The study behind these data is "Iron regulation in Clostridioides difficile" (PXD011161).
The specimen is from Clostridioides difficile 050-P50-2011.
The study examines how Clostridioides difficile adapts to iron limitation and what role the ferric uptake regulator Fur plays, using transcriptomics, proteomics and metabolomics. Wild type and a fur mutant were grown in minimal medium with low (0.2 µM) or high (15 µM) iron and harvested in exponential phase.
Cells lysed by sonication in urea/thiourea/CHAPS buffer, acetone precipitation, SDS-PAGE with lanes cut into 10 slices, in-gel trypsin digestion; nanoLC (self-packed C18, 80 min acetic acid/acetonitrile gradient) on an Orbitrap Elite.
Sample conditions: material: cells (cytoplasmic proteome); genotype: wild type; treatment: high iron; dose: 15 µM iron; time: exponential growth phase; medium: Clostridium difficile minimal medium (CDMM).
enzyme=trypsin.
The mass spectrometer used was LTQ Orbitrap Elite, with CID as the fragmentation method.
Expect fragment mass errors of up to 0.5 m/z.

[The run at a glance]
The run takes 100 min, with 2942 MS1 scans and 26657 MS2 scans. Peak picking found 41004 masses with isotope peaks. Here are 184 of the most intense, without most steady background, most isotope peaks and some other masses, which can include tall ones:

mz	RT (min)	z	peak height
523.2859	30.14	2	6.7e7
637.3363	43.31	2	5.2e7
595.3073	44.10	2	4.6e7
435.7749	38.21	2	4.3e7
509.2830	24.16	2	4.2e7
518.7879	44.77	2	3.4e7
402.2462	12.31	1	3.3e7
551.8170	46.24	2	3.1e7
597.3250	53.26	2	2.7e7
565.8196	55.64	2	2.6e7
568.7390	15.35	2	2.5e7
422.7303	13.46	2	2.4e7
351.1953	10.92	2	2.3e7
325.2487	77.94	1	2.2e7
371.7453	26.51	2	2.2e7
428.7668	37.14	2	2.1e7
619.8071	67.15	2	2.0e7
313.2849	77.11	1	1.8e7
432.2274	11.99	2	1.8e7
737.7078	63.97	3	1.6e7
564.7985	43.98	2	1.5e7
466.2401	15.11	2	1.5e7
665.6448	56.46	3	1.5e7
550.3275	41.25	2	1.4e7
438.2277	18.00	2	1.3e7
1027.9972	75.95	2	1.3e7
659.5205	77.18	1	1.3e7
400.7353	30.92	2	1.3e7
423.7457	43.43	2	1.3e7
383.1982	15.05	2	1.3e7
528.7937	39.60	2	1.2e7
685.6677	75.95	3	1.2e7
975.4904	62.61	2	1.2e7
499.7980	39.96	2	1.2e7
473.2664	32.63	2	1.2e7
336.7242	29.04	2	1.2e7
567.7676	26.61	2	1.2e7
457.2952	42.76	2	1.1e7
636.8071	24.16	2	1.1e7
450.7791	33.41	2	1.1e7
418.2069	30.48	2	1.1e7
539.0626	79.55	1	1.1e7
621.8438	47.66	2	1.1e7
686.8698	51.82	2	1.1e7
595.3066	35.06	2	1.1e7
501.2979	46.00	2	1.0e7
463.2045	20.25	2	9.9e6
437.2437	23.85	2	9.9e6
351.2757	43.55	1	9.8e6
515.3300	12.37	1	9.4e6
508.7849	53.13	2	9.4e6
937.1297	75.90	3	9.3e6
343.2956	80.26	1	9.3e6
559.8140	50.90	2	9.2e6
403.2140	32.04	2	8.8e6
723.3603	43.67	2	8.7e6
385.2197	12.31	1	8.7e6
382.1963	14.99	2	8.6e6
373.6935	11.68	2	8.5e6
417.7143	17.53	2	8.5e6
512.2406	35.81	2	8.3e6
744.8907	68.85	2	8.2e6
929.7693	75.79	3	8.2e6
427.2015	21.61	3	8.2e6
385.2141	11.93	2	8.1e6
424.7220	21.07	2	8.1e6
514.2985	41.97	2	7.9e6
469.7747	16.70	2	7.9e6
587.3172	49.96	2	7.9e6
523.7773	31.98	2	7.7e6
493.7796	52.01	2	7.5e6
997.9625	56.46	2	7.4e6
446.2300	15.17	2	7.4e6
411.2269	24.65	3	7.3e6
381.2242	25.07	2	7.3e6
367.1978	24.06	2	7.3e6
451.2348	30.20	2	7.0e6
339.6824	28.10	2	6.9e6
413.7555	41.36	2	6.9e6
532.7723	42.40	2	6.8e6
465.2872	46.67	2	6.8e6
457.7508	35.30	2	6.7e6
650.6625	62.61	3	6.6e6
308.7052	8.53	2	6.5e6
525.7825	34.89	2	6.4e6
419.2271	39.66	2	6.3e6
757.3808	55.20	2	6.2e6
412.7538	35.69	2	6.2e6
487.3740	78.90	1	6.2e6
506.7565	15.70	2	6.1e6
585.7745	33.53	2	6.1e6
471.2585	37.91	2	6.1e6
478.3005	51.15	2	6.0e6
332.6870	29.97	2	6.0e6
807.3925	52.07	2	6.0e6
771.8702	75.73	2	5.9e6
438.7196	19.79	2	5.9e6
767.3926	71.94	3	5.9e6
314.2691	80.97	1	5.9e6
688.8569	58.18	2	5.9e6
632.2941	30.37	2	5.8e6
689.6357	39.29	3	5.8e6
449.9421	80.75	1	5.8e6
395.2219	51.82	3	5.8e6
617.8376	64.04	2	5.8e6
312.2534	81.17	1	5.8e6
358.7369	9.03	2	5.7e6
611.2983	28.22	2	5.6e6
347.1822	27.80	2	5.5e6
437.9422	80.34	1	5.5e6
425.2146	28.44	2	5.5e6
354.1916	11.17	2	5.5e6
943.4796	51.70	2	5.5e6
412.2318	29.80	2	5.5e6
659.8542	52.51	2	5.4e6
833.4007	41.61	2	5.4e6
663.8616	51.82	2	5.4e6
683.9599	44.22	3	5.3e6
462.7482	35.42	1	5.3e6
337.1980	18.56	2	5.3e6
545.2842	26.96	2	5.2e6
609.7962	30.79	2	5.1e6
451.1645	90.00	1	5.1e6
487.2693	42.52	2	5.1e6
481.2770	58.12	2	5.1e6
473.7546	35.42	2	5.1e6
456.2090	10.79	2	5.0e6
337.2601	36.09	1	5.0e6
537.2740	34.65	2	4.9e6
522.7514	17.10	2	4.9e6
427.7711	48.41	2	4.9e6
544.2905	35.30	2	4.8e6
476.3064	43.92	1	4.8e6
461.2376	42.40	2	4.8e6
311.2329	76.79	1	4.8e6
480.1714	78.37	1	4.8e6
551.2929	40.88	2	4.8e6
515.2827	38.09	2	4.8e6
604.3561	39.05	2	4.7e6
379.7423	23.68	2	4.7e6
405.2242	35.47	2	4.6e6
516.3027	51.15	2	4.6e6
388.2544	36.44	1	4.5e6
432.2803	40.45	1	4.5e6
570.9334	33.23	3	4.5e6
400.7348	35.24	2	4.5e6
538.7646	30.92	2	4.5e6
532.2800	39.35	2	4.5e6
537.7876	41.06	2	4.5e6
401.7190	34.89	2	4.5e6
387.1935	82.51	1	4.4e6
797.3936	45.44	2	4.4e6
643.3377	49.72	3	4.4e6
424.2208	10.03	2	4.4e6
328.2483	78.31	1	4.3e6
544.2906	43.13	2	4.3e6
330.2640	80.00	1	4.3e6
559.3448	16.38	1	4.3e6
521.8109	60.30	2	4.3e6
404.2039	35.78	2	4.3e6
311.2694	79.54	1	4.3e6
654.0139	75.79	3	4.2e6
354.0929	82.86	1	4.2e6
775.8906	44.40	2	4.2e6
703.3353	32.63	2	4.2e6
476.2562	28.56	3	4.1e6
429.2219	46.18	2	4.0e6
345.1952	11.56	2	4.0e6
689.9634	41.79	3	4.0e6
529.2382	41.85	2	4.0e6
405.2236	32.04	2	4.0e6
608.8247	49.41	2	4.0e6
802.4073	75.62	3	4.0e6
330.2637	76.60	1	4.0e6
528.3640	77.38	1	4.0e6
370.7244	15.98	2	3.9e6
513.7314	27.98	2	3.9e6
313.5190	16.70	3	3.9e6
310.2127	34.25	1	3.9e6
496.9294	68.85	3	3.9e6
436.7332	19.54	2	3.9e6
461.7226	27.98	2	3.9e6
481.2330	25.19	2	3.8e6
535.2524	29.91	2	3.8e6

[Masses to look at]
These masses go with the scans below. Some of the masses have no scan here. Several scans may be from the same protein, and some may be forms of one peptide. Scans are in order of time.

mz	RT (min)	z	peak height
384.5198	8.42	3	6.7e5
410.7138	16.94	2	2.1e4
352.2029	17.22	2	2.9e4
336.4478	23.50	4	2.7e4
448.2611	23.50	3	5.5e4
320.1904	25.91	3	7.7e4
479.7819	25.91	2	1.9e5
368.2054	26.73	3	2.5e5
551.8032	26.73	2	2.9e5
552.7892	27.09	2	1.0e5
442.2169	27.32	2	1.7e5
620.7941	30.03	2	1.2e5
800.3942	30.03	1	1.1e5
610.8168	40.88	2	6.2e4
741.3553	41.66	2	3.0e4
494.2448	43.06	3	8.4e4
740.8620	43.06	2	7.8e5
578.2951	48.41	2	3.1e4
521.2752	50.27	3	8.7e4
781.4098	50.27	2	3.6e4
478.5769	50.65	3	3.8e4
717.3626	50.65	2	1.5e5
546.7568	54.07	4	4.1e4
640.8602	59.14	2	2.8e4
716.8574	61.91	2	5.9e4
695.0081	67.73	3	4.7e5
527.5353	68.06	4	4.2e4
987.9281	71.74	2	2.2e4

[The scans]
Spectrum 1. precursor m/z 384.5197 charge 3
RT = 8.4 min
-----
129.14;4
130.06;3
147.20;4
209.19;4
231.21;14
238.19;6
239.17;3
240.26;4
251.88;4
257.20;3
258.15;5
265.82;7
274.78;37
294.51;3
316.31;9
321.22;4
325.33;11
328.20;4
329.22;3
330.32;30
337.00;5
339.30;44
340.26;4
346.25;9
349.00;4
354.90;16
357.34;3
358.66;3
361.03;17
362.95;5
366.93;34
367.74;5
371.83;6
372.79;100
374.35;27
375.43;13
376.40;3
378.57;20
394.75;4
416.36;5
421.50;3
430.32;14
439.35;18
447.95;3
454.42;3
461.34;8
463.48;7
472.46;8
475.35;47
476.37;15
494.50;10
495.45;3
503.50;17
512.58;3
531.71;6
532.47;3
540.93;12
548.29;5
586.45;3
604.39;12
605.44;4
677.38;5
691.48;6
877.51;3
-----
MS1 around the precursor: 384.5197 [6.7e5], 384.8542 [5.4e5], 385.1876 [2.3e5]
Ions assigned:
- 147.20: y1
- 374.35: y3
- 475.35: y4
- 604.39: y5
- 691.48: y6
- 472.46: y8^2
- 540.93: y9^2
- 361.03: y9^3
- 209.19: b2
- 461.34: b4
- 231.21: b4^2
- 548.29: b5
- 274.78: b5^2
- 677.38: b6
- 339.30: b6^2
- 877.51: b8
- 439.35: b8^2
- 503.50: b9^2
- 257.20: y2-18
- 328.20: b3-18
- 330.32: b6-18^2
- 430.32: b8-18^2
- 494.50: b9-18^2
- 346.25: b3 or y6^2
- 378.57: parent-18^3
- 476.37: y4 M+1
- 605.44: y5 M+1
Sequence: AHHDSETVQK
Match probability: 0.99
Also possible: none found
From: Ribonuclease Y (rny, Q18BJ3)

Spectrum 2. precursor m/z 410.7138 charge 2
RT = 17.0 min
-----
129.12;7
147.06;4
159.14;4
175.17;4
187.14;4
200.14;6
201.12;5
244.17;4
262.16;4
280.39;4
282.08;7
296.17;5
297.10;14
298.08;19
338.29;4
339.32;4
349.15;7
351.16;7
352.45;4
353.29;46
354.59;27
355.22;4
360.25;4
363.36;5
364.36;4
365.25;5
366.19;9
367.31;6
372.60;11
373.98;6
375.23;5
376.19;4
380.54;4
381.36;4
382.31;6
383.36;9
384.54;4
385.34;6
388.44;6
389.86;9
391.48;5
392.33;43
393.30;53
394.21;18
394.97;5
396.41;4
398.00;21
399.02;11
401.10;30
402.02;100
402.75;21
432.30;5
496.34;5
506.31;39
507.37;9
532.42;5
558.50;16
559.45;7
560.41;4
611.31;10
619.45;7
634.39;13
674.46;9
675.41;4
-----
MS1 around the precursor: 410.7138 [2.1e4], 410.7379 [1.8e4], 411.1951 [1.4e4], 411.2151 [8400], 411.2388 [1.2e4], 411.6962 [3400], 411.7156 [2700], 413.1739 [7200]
Ions assigned:
- 147.06: y1
- 262.16: y2
- 506.31: y4
- 634.39: y5
- 353.29: y6^2
- 187.14: b2
- 674.46: b6
- 244.17: y2-18
- 297.10: b3-18
- 298.08: b3-17
- 159.14: a2
- 402.02: parent-18^2
- 507.37: y4 M+1
- 675.41: b6 M+1
Sequence: DAKPFDK
Match probability: 0.70
Also possible: none found
From: Glutamine--tRNA ligase (glnS, Q188C8), if the peptide is right

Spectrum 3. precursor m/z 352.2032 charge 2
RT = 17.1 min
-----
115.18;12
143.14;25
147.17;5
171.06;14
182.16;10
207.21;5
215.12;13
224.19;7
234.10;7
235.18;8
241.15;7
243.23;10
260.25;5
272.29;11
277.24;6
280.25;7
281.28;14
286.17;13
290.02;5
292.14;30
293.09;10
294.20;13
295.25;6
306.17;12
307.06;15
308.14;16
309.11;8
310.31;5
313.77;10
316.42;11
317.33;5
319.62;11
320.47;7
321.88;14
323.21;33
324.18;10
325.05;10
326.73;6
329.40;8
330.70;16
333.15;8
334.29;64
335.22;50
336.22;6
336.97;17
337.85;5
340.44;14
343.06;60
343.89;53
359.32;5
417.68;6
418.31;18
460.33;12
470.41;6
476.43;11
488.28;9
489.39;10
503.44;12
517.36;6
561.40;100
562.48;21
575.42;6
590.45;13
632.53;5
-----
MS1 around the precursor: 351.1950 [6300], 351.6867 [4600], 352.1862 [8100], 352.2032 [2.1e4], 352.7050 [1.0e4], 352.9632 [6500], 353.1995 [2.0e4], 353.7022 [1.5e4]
Ions assigned:
- 147.17: y1
- 418.31: y4
- 171.06: b2
- 286.17: b3
- 325.05: b4-18
- 143.14: a2
Sequence: GIDGLTK
Match probability: 0.35
Also possible: none found
From: ABC transporter (msbA, A0AB74QCX7), if the peptide is right

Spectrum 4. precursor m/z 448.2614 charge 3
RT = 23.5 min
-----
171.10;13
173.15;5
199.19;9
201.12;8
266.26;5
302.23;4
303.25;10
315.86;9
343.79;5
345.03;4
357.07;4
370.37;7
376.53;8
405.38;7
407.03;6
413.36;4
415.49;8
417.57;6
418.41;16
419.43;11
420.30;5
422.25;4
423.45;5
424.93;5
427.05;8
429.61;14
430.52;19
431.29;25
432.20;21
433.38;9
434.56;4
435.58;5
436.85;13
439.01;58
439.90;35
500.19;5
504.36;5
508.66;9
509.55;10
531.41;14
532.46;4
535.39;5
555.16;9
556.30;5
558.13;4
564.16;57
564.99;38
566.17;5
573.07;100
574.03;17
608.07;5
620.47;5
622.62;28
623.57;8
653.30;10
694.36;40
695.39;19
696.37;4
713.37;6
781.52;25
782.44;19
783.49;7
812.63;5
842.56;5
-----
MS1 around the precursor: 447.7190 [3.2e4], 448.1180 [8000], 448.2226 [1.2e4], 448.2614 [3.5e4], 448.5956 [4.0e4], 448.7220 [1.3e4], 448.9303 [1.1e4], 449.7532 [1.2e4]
Ions assigned:
- 303.25: y2
- 418.41: y3
- 531.41: y4
- 315.86: y5^2
- 508.66: y8^2
- 573.07: y9^2
- 622.62: y10^2
- 415.49: y10^3
- 199.19: b2
- 713.37: b6
- 812.63: b7
- 407.03: b7^2
- 171.10: a2
- 532.46: y4 M+1
Sequence: VVQKEEVLDRK
Match probability: 0.99
Also possible: none found
From: Ribonuclease Y (rny, Q18BJ3)

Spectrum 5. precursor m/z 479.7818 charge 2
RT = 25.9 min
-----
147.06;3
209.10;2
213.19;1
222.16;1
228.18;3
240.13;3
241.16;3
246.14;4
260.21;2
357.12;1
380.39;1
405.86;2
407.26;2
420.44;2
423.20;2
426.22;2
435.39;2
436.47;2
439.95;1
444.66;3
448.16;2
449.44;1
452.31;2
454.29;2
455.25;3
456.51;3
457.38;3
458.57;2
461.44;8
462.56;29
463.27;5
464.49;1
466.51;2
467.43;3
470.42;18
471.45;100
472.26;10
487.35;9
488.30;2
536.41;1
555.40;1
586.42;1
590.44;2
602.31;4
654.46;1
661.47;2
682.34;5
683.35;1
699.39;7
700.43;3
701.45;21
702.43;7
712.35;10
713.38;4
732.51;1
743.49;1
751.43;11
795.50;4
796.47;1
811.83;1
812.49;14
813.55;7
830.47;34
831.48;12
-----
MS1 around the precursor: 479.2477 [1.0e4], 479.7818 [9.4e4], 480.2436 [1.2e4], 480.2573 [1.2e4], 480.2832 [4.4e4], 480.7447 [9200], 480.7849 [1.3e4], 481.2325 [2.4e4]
Ions assigned:
- 147.06: y1
- 260.21: y2
- 487.35: y4
- 602.31: y5
- 701.45: y6
- 830.47: y7
- 699.39: b6
- 812.49: b7
- 240.13: b2-18
- 455.25: b4-17
- 682.34: b6-17
- 795.50: b7-17
- 488.30: y4 M+1
- 700.43: b6 M+1
- 702.43: y6 M+1
- 796.47: b7-17 M+1
- 831.48: y7 M+1
Sequence: KEVDNIIK
Match probability: 0.99
Also possible: none found
From: Ribonuclease Y (rny, Q18BJ3)

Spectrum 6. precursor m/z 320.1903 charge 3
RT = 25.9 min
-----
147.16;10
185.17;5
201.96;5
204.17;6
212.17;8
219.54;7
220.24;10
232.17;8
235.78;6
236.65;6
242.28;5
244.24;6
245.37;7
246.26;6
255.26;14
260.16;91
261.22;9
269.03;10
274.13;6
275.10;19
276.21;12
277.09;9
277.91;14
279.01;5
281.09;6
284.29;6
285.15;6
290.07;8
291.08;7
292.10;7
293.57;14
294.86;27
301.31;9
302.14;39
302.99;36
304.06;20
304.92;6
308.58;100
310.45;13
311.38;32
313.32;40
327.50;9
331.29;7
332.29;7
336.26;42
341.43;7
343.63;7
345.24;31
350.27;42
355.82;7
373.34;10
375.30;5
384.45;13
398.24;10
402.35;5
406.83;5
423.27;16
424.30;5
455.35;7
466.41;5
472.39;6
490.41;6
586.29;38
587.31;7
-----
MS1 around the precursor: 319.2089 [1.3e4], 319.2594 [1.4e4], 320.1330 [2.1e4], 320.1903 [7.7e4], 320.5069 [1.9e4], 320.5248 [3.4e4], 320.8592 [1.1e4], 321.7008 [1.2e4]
Ions assigned:
- 147.16: y1
- 260.16: y2
- 373.34: y3
- 302.14: y5^2
- 472.39: b4
- 586.29: b5
- 293.57: b5^2
- 350.27: b6^2
- 587.31: b5 M+1
Sequence: KEVDNIIK
Match probability: 0.95
Also possible: none found
From: Ribonuclease Y (rny, Q18BJ3)

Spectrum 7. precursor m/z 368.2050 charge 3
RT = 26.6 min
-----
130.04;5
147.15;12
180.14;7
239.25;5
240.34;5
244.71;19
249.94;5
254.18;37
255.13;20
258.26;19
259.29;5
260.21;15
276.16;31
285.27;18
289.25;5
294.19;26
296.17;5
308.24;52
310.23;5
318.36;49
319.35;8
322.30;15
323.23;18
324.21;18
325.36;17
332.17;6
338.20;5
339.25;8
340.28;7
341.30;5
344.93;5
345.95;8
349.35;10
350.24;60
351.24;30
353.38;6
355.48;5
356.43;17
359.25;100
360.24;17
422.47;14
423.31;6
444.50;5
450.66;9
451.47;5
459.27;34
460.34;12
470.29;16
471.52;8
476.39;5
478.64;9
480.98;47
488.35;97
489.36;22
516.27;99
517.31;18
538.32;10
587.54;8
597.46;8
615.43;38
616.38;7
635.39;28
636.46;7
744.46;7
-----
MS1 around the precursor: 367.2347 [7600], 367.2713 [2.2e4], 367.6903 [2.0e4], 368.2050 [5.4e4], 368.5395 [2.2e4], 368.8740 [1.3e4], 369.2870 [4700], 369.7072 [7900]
Ions assigned:
- 147.15: y1
- 260.21: y2
- 488.35: y4
- 244.71: y4^2
- 587.54: y5
- 294.19: y5^2
- 258.26: b2
- 516.27: b4
- 615.43: b5
- 308.24: b5^2
- 744.46: b6
- 422.47: b7^2
- 359.25: y3 or a3
- 478.64: b8^2 or y8-18^2
- 489.36: y4 M+1
- 517.31: b4 M+1
- 616.38: b5 M+1
Sequence: KEEEVEVIK
Match probability: 0.99
Also possible: none found
From: Ribonuclease Y (rny, Q18BJ3)

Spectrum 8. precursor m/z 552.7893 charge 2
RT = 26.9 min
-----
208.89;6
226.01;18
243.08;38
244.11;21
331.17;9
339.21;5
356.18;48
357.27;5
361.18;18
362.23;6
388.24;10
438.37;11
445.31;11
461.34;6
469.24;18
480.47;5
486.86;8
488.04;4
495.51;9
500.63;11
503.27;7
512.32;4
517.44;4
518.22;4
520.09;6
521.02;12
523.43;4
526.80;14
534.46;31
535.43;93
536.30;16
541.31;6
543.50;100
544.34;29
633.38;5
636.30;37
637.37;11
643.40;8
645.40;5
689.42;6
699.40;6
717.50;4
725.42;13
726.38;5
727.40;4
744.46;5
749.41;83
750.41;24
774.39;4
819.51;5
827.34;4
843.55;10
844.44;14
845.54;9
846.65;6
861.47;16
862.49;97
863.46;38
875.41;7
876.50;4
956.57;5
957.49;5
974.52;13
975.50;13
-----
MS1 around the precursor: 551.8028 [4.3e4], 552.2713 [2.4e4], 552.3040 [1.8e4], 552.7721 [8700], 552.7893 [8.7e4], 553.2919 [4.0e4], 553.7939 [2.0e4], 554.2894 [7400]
Ions assigned:
- 244.11: y2
- 331.17: y3
- 388.24: y4
- 535.43: y5
- 636.30: y6
- 749.41: y7
- 862.49: y8
- 243.08: b2
- 356.18: b3
- 469.24: b4
- 717.50: b6
- 774.39: b7
- 861.47: b8
- 226.01: b2-17
- 339.21: b3-17
- 699.40: b6-18
- 844.44: y8-18 or b8-17
- 543.50: parent-18^2
- 357.27: b3 M+1
- 536.30: y5 M+1
- 637.37: y6 M+1
- 750.41: y7 M+1
- 863.46: y8 M+1
Sequence: NQILTM(ox)GSPK
Match probability: 0.99
Also possible: none found
From: CDP-glycerol--glycerophosphate glycerophosphotransferase (KRQ00_001455, A0A9P3YP21)

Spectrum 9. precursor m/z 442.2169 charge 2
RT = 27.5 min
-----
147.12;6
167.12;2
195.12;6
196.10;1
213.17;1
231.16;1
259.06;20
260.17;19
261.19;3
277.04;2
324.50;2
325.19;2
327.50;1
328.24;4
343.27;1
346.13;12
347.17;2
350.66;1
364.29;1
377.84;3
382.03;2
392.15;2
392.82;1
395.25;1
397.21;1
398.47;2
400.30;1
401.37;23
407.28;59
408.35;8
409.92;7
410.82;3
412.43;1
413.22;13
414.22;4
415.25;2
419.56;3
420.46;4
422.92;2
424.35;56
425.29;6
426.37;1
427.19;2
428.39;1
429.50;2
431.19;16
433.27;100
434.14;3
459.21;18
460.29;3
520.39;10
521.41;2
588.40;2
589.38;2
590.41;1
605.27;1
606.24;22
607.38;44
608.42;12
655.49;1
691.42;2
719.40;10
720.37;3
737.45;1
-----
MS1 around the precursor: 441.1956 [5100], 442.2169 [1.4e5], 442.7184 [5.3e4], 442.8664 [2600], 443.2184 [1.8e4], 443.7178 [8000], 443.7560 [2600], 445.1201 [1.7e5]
Ions assigned:
- 147.12: y1
- 407.28: y3
- 520.39: y4
- 607.38: y5
- 377.84: y6^2
- 277.04: b2
- 589.38: y5-18
- 259.06: b2-18
- 346.13: b3-18
- 459.21: b4-18
- 606.24: b5-18
- 719.40: b6-18
- 433.27: parent-18^2
- 408.35: y3 M+1
- 460.29: b4-18 M+1
- 521.41: y4 M+1
- 608.42: y5 M+1
- 720.37: b6-18 M+1
Sequence: EM(ox)SIM(ox)IK
Match probability: 0.98
Also possible: none found
From: Ribonuclease Y (rny, Q18BJ3)

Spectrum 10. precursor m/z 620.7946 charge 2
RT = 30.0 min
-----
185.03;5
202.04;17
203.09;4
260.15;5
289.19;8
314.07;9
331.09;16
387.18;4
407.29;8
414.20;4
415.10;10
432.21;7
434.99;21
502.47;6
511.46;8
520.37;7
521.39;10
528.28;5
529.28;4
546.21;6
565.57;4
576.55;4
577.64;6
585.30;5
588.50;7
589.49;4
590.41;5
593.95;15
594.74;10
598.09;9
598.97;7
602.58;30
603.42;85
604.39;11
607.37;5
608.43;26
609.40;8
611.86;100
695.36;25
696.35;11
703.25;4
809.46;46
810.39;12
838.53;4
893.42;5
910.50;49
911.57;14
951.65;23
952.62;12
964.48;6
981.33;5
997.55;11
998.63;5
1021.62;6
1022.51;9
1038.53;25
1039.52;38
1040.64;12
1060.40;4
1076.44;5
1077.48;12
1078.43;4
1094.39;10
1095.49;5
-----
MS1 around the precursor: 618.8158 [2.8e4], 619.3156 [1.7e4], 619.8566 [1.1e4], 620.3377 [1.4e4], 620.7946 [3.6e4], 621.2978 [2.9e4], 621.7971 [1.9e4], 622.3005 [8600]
Ions assigned:
- 260.15: y2
- 407.29: y3
- 521.39: y4
- 608.43: y5
- 695.36: y6
- 809.46: y7
- 910.50: y8
- 1039.52: y9
- 520.37: y9^2
- 202.04: b2
- 331.09: b3
- 432.21: b4
- 546.21: b5
- 981.33: b9
- 1094.39: b10
- 590.41: y5-18
- 893.42: y8-17
- 1021.62: y9-18
- 1022.51: y9-17
- 185.03: b2-17
- 314.07: b3-17
- 414.20: b4-18
- 415.10: b4-17
- 528.28: b5-18
- 703.25: b7-17
- 964.48: b9-17
- 1076.44: b10-18
- 1077.48: b10-17
- 611.86: parent-18^2
- 609.40: y5 M+1
- 696.35: y6 M+1
- 810.39: y7 M+1
- 911.57: y8 M+1
- 1040.64: y9 M+1
- 1078.43: b10-17 M+1
- 1095.49: b10 M+1
Sequence: SNETNSSNFIK
Match probability: 0.99
Also possible: none found
From: Glutamine--tRNA ligase (glnS, Q188C8)

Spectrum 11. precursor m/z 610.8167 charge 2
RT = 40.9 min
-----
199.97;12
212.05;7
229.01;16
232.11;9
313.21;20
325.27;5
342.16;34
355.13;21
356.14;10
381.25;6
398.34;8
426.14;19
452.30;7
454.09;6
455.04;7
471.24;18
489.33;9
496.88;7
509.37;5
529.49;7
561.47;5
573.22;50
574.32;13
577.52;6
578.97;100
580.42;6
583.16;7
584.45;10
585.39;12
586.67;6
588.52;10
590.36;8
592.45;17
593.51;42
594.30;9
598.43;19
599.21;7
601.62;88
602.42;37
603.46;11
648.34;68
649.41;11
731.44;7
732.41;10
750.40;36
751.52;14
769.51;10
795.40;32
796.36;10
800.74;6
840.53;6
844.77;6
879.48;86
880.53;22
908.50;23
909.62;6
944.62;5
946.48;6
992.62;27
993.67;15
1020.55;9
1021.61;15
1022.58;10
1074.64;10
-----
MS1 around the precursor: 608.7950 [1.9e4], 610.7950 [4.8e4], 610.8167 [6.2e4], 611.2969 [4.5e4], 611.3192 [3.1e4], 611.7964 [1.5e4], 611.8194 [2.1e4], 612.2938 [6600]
Ions assigned:
- 489.33: y4
- 750.40: y6
- 879.48: y7
- 992.62: y8
- 496.88: y8^2
- 229.01: b2
- 342.16: b3
- 471.24: b4
- 946.48: b8
- 1074.64: b9
- 212.05: b2-17
- 325.27: b3-17
- 454.09: b4-17
- 732.41: b6 or y6-18
- 601.62: parent-18^2
- 751.52: y6 M+1
- 880.53: y7 M+1
- 993.67: y8 M+1
Sequence: NNIEFNTIQK
Match probability: 0.99
Also possible: none found
From: Helicase Cas3 (SAMEA3375112_02413, A0A9X8WQY2)

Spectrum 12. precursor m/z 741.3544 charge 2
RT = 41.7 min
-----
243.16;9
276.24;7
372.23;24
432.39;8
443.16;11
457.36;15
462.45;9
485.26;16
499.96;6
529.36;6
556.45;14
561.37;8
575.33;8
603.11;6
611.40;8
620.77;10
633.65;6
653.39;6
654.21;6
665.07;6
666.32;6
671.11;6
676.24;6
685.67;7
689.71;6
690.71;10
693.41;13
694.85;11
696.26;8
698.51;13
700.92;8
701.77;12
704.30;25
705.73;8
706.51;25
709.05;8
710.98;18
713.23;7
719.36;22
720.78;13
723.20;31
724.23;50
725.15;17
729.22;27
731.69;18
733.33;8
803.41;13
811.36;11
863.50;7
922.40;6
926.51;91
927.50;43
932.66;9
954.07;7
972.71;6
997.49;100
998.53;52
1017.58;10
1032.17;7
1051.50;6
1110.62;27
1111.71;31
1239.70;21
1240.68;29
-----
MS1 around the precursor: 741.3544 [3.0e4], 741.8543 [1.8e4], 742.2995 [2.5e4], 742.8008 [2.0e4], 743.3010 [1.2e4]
Ions assigned:
- 276.24: y2
- 432.39: y4
- 561.37: y5
- 724.23: y6
- 811.36: y7
- 926.51: y8
- 997.49: y9
- 1110.62: y10
- 1239.70: y11
- 243.16: b2
- 372.23: b3
- 485.26: b4
- 556.45: b5
- 611.40: y11-18^2
- 653.39: b6-18
- 457.36: a4
- 725.15: y6 M+1
- 927.50: y8 M+1
- 998.53: y9 M+1
Sequence: LEEIAN(deam)SYEGVEK
Match probability: 0.99
Also possible: none found
From: Ribonuclease Y (rny, Q18BJ3)

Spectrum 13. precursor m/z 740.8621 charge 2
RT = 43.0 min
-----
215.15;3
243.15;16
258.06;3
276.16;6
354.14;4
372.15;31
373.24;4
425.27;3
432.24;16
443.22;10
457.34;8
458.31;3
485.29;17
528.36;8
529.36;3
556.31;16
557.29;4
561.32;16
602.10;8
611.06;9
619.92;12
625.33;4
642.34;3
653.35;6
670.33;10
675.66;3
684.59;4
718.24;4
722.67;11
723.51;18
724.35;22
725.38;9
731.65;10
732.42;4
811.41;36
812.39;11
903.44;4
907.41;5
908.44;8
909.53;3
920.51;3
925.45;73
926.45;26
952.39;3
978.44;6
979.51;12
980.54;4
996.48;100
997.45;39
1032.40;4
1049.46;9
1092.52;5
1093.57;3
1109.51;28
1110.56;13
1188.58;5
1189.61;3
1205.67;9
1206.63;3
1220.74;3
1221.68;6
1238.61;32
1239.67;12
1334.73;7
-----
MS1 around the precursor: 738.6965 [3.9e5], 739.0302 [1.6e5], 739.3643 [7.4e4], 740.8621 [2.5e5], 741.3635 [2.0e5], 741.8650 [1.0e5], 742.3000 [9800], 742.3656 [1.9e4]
Compared with scan 12, the neutral mass is about 0.98 Da lighter. Shared peaks include that scan's b3, b4, b5, y2, y4, y5, y6 and y7.
Ions assigned:
- 276.16: y2
- 432.24: y4
- 561.32: y5
- 724.35: y6
- 811.41: y7
- 925.45: y8
- 996.48: y9
- 1109.51: y10
- 1238.61: y11
- 619.92: y11^2
- 243.15: b2
- 372.15: b3
- 485.29: b4
- 556.31: b5
- 670.33: b6
- 920.51: b8
- 1049.46: b9
- 1205.67: b11
- 1334.73: b12
- 258.06: y2-18
- 907.41: y8-18
- 908.44: y8-17
- 978.44: y9-18
- 979.51: y9-17
- 1092.52: y10-17
- 1220.74: y11-18
- 354.14: b3-18
- 653.35: b6-17
- 903.44: b8-17
- 1032.40: b9-17
- 1188.58: b11-17
- 215.15: a2
- 457.34: a4
- 528.36: a5
- 642.34: a6
- 731.65: parent-18^2
- 373.24: b3 M+1
- 557.29: b5 M+1
- 725.38: y6 M+1
- 812.39: y7 M+1
- 909.53: y8-17 M+1
- 926.45: y8 M+1
- 980.54: y9-17 M+1
- 997.45: y9 M+1
- 1093.57: y10-17 M+1
- 1110.56: y10 M+1
- 1189.61: b11-17 M+1
- 1206.63: b11 M+1
- 1239.67: y11 M+1
Sequence: LEEIANSYEGVEK
Match probability: 0.99
Also possible: none found
From: Ribonuclease Y (rny, Q18BJ3)

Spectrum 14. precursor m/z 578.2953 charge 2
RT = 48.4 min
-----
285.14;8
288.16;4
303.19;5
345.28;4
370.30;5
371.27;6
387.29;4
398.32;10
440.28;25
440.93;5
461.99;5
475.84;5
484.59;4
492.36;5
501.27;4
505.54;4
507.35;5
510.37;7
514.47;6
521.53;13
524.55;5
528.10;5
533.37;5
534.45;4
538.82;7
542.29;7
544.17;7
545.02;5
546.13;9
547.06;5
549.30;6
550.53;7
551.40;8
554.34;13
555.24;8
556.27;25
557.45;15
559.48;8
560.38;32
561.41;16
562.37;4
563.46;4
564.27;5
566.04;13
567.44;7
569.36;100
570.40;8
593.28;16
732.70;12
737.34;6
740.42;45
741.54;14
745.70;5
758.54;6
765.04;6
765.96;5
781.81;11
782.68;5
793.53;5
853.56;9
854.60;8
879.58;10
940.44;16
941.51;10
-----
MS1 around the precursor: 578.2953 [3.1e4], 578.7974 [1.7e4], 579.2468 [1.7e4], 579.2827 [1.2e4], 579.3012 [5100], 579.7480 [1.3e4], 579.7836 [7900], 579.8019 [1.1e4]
Ions assigned:
- 288.16: y2
- 345.28: y3
- 492.36: y4
- 593.28: y5
- 740.42: y6
- 853.56: y7
- 940.44: y8
- 303.19: b3
- 563.46: b5
- 285.14: b3-18
- 398.32: b4-18
- 546.13: b5-17
- 569.36: parent-18^2
- 741.54: y6 M+1
- 941.51: y8 M+1
Sequence: TNSIFTM(ox)GIR
Match probability: 0.99
Also possible: none found
From: Helicase Cas3 (SAMEA3375112_02413, A0A9X8WQY2)

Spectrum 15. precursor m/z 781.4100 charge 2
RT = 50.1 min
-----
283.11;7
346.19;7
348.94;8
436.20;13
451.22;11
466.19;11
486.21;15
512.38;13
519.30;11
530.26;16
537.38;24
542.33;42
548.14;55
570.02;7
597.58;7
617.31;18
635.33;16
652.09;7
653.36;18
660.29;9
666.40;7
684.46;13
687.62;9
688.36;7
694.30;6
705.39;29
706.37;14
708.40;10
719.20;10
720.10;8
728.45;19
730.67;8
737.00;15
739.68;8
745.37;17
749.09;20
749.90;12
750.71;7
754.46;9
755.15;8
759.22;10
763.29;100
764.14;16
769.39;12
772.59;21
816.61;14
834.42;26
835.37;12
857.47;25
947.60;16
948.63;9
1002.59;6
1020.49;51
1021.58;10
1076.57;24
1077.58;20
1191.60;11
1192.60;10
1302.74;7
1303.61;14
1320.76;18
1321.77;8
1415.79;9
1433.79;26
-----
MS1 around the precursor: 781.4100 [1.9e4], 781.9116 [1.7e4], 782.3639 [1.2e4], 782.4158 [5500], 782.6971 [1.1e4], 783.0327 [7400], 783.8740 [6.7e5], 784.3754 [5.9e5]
Ions assigned:
- 542.33: y5
- 705.39: y6
- 834.42: y7
- 947.60: y8
- 1076.57: y9
- 1191.60: y10
- 1320.76: y11
- 1433.79: y12
- 486.21: b4
- 728.45: b6
- 857.47: b7
- 1020.49: b8
- 1415.79: b12
- 688.36: y6-17
- 1303.61: y11-17
- 1002.59: b8-18
- 708.40: b12^2 or y12-18^2
- 772.59: parent-18^2
- 706.37: y6 M+1
- 835.37: y7 M+1
- 948.63: y8 M+1
- 1021.58: b8 M+1
- 1077.58: y9 M+1
- 1192.60: y10 M+1
- 1321.77: y11 M+1
Sequence: KIEDELEYPGQIK
Match probability: 0.99
Also possible: none found
From: Ribonuclease Y (rny, Q18BJ3)

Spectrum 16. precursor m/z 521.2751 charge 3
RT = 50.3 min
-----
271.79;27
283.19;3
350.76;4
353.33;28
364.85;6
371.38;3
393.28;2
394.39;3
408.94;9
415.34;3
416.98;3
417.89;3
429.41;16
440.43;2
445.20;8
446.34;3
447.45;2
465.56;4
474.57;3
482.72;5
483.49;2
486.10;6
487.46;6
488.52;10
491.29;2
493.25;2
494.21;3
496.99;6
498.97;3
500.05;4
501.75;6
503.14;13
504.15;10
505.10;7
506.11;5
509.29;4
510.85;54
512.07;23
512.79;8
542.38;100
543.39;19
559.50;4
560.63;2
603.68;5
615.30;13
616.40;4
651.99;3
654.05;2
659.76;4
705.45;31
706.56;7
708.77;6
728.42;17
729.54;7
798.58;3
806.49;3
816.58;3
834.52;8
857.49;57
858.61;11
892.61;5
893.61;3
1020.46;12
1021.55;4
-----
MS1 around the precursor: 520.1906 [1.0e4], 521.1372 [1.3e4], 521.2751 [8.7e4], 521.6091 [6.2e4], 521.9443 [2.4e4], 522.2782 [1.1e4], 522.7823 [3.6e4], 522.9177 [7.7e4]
The same neutral mass as scan 15, in a different charge state and at about the same time. The peaks in common include that scan's b6, b7, b8, y5, y6 and y7.
Ions assigned:
- 445.20: y4
- 542.38: y5
- 271.79: y5^2
- 705.45: y6
- 834.52: y7
- 417.89: y7^2
- 615.30: b5
- 728.42: b6
- 364.85: b6^2
- 857.49: b7
- 429.41: b7^2
- 1020.46: b8
- 510.85: b8^2
- 559.50: b9^2
- 408.94: y7-18^2
- 353.33: y6^2 or b3-18
- 446.34: y4 M+1
- 543.39: y5 M+1
- 616.40: b5 M+1
- 706.56: y6 M+1
- 729.54: b6 M+1
- 858.61: b7 M+1
- 1021.55: b8 M+1
Sequence: KIEDELEYPGQIK
Match probability: 0.99
Also possible: none found
From: Ribonuclease Y (rny, Q18BJ3)

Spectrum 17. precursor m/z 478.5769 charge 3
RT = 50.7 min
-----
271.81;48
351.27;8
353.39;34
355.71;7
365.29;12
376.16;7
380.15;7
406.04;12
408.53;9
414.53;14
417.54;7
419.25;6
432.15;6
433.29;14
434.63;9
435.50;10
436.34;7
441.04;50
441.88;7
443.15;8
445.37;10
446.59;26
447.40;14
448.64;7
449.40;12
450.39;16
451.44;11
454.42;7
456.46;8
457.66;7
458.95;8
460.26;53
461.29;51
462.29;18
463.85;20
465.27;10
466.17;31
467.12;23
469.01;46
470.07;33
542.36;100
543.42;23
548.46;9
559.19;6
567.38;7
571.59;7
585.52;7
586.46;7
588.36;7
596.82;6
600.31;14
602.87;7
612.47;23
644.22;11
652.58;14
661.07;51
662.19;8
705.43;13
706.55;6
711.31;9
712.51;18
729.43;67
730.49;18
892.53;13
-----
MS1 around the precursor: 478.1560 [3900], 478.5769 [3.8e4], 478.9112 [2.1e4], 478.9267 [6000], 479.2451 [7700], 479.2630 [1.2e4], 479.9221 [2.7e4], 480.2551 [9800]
Against scan 16, the neutral mass is about 128.09 Da lighter. Shared peaks include that scan's y4, y5, y5^2 and y6. Moved by the same mass, divided by the ion's charge: scan 16's b6 to 600.31 (b5 here), b7 to 729.43 (b6 here), b7^2 to 365.29 (b6^2 here), b8 to 892.53 (b7 here), b8^2 to 446.59 (b7^2 here).
Ions assigned:
- 445.37: y4
- 542.36: y5
- 271.81: y5^2
- 705.43: y6
- 353.39: y6^2
- 661.07: y11^2
- 600.31: b5
- 729.43: b6
- 365.29: b6^2
- 892.53: b7
- 446.59: b7^2
- 644.22: b11^2
- 711.31: b6-18
- 543.42: y5 M+1
- 706.55: y6 M+1
- 730.49: b6 M+1
Sequence: IEDELEYPGQIK
Match probability: 0.90
Also possible: none found
From: Ribonuclease Y (rny, Q18BJ3)

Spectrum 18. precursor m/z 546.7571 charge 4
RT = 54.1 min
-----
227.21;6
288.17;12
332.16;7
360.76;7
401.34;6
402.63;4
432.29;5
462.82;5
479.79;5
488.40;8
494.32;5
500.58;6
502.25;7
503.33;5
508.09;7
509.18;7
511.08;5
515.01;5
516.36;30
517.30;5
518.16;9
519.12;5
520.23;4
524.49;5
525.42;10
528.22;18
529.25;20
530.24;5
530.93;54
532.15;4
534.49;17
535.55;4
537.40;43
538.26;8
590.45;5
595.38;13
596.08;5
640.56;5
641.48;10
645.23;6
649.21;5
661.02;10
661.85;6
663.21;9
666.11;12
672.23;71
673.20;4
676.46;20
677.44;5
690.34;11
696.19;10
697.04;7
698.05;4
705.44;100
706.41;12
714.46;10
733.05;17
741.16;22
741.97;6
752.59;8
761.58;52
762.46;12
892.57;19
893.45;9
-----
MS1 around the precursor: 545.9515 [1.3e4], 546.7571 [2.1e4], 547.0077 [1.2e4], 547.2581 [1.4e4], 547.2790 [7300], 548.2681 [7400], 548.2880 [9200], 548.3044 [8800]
Ions assigned:
- 288.17: y2
- 401.34: y3
- 516.36: y4
- 663.21: y5
- 530.93: y9^2
- 672.23: y17^3
- 705.44: y18^3
- 676.46: b12^2
- 733.05: b13^2
- 761.58: b14^2
- 892.57: b16^2
- 595.38: b16^3
- 641.48: y11-18^2
- 752.59: b14-18^2
- 517.30: y4 M+1
Sequence: AVDHEM(ox)EGTHVEIGM(ox)DLLR
Match probability: 0.99
Also possible: none found
From: Ribonuclease Y (rny, Q18BJ3)

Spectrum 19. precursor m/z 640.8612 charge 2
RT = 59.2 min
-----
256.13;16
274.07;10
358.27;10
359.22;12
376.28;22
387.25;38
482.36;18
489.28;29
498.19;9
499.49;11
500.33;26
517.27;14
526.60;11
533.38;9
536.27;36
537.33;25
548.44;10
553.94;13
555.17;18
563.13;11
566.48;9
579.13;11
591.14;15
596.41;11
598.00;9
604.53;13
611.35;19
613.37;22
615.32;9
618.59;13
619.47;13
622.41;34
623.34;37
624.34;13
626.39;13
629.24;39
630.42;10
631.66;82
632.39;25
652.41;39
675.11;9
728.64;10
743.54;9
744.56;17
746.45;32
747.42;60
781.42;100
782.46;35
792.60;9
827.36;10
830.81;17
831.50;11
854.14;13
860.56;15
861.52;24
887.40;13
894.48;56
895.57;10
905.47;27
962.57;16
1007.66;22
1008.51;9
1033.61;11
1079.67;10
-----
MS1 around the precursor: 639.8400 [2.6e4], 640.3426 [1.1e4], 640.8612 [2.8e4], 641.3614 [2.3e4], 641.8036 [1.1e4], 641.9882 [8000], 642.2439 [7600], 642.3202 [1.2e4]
Ions assigned:
- 376.28: y3
- 489.28: y4
- 652.41: y5
- 781.42: y6
- 894.48: y7
- 1007.66: y8
- 553.94: y9^2
- 274.07: b3
- 387.25: b4
- 500.33: b5
- 629.24: b6
- 905.47: b8
- 1033.61: b9
- 358.27: y3-18
- 256.13: b3-18
- 482.36: b5-18
- 611.35: b6-18
- 359.22: a4 or y3-17
- 631.66: parent-18^2
- 630.42: b6 M+1
- 782.46: y6 M+1
- 895.57: y7 M+1
- 1008.51: y8 M+1
Sequence: SSVLIEYIQTK
Match probability: 0.99
Also possible: none found
From: CDP-glycerol--glycerophosphate glycerophosphotransferase (KRQ00_001455, A0A9P3YP21)

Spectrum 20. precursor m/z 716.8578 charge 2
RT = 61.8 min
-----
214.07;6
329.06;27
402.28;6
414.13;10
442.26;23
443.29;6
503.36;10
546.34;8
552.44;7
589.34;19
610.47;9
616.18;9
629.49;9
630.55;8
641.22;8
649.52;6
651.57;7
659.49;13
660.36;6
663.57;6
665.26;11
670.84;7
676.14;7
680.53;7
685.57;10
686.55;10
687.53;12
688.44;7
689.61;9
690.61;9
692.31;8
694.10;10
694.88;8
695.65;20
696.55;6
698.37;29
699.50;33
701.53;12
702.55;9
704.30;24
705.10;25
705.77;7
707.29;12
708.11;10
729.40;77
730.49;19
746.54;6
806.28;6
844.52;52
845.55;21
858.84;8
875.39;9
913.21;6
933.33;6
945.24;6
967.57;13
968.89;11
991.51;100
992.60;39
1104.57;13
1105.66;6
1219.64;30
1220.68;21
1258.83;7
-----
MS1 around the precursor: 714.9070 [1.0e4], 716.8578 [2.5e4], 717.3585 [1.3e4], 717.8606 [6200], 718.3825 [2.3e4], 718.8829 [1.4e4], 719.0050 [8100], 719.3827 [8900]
Ions assigned:
- 402.28: y3
- 503.36: y4
- 729.40: y6
- 844.52: y7
- 991.51: y8
- 1104.57: y9
- 1219.64: y10
- 610.47: y10^2
- 214.07: b2
- 329.06: b3
- 442.26: b4
- 589.34: b5
- 704.30: b6
- 443.29: b4 M+1
- 730.49: y6 M+1
- 845.55: y7 M+1
- 992.60: y8 M+1
- 1105.66: y9 M+1
- 1220.68: y10 M+1
Sequence: NVDIFDPETNIR
Match probability: 0.99
Also possible: none found
From: Lytic transglycosylase-like protein (slt, A0AAX3GWJ8)

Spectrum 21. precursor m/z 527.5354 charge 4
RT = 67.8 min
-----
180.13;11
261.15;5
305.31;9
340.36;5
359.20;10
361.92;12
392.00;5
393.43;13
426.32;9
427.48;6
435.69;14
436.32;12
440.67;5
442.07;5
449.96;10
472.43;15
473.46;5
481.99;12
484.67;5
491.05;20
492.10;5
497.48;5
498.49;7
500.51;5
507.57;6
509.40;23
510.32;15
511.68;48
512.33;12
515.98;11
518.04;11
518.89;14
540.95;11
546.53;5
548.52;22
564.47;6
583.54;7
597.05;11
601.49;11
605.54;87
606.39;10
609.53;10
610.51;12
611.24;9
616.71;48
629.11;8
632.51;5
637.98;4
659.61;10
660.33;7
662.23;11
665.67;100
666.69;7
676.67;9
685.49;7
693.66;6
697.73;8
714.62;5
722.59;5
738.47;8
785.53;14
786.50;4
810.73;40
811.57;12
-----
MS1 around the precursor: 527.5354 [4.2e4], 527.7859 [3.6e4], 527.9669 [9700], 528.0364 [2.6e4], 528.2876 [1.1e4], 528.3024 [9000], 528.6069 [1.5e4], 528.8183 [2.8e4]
Ions assigned:
- 359.20: y3
- 180.13: y3^2
- 472.43: y4
- 609.53: y5
- 305.31: y5^2
- 722.59: y6
- 361.92: y6^2
- 426.32: y7^2
- 491.05: y8^2
- 548.52: y9^2
- 605.54: y10^2
- 662.23: y11^2
- 697.73: y12^2
- 810.73: y14^2
- 540.95: y14^3
- 616.71: y16^3
- 665.67: y17^3
- 261.15: b2
- 785.53: b7
- 393.43: b7^2
- 449.96: b8^2
- 564.47: b10^2
- 629.11: b11^2
- 473.46: y4 M+1
- 786.50: b7 M+1
Sequence: IM(ox)VKPEAINDEEIHLLAR
Match probability: 0.99
Also possible: none found
From: Ribonuclease Y (rny, Q18BJ3)

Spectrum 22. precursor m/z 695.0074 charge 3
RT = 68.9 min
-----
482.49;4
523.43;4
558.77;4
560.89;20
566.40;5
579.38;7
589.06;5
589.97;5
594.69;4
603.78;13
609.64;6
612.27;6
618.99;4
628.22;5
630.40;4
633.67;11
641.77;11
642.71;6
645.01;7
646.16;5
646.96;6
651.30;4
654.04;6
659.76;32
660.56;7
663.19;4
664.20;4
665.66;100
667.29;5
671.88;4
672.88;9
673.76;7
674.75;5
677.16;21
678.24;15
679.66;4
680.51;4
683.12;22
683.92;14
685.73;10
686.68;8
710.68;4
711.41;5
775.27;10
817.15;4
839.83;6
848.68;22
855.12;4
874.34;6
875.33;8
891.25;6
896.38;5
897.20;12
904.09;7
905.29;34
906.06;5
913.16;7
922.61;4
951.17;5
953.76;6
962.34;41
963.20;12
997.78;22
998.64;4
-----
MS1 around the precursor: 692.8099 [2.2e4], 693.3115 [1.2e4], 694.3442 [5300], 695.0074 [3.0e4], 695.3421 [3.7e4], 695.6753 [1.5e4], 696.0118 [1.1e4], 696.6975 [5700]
Ions assigned: no assignments
Sequence: no peptide assigned

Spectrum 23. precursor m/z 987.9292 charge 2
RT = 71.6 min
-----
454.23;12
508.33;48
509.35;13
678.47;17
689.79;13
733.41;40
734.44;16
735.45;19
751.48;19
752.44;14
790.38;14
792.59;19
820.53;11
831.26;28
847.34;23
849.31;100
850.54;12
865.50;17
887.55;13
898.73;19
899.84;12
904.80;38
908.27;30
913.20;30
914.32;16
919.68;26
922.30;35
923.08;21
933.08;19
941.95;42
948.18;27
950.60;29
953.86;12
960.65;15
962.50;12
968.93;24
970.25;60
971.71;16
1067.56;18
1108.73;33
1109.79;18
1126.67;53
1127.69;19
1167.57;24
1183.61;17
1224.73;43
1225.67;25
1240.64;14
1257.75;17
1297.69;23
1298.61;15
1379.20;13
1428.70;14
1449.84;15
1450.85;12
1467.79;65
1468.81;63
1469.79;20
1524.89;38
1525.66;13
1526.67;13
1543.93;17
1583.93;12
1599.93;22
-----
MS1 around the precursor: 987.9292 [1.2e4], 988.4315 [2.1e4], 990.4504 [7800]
Ions assigned: no assignments
Sequence: no peptide assigned

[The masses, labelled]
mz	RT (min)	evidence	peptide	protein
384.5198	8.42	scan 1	AHHDSETVQK	rny
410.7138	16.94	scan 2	DAKPFDK (uncertain)	glnS, if the peptide is right
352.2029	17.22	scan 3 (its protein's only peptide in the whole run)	GIDGLTK (only a guess)	msbA, if the peptide is right (rests on one peptide)
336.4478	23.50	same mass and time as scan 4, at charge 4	VVQKEEVLDRK	rny
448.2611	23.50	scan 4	VVQKEEVLDRK	rny
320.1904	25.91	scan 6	KEVDNIIK	rny
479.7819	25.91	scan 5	KEVDNIIK	rny
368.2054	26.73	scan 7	KEEEVEVIK	rny
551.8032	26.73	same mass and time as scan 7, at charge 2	KEEEVEVIK	rny
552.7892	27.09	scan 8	NQILTM(ox)GSPK	CDP-glycerol--glycerophosphate glycerophosphotransferase (A0A9P3YP21)
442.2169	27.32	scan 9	EM(ox)SIM(ox)IK	rny
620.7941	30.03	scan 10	SNETNSSNFIK	glnS
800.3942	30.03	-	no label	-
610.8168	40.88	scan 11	NNIEFNTIQK	Helicase Cas3 (A0A9X8WQY2)
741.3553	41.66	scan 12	LEEIAN(deam)SYEGVEK	rny
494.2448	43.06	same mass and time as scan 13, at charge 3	LEEIANSYEGVEK	rny
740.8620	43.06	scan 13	LEEIANSYEGVEK	rny
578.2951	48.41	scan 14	TNSIFTM(ox)GIR	Helicase Cas3 (A0A9X8WQY2)
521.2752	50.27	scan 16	KIEDELEYPGQIK	rny
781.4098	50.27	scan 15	KIEDELEYPGQIK	rny
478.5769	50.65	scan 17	IEDELEYPGQIK	rny
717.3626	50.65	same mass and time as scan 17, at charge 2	IEDELEYPGQIK	rny
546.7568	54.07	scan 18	AVDHEM(ox)EGTHVEIGM(ox)DLLR	rny
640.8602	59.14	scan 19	SSVLIEYIQTK	CDP-glycerol--glycerophosphate glycerophosphotransferase (A0A9P3YP21)
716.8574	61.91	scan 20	NVDIFDPETNIR	slt
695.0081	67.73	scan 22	no label	-
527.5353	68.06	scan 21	IM(ox)VKPEAINDEEIHLLAR	rny
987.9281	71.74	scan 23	no label	-

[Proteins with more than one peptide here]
- Scans 1, 4, 5, 6, 7, 9, 12, 13, 15, 16, 17, 18 and 21: 10 peptides of Ribonuclease Y (rny, Q18BJ3). These scans cover residues 47-56, 91-101, 122-130, 163-169, 286-293, 366-384, 441-453, 465-482 and 487-499 of its 513 residues.
- Scans 8 and 19: 2 peptides of CDP-glycerol--glycerophosphate glycerophosphotransferase (KRQ00_001455, A0A9P3YP21). These scans cover residues 266-275 and 396-406 of its 491 residues.
- Scans 11 and 14: 2 peptides of Helicase Cas3 (SAMEA3375112_02413, A0A9X8WQY2). These scans cover residues 278-287 and 659-668 of its 802 residues.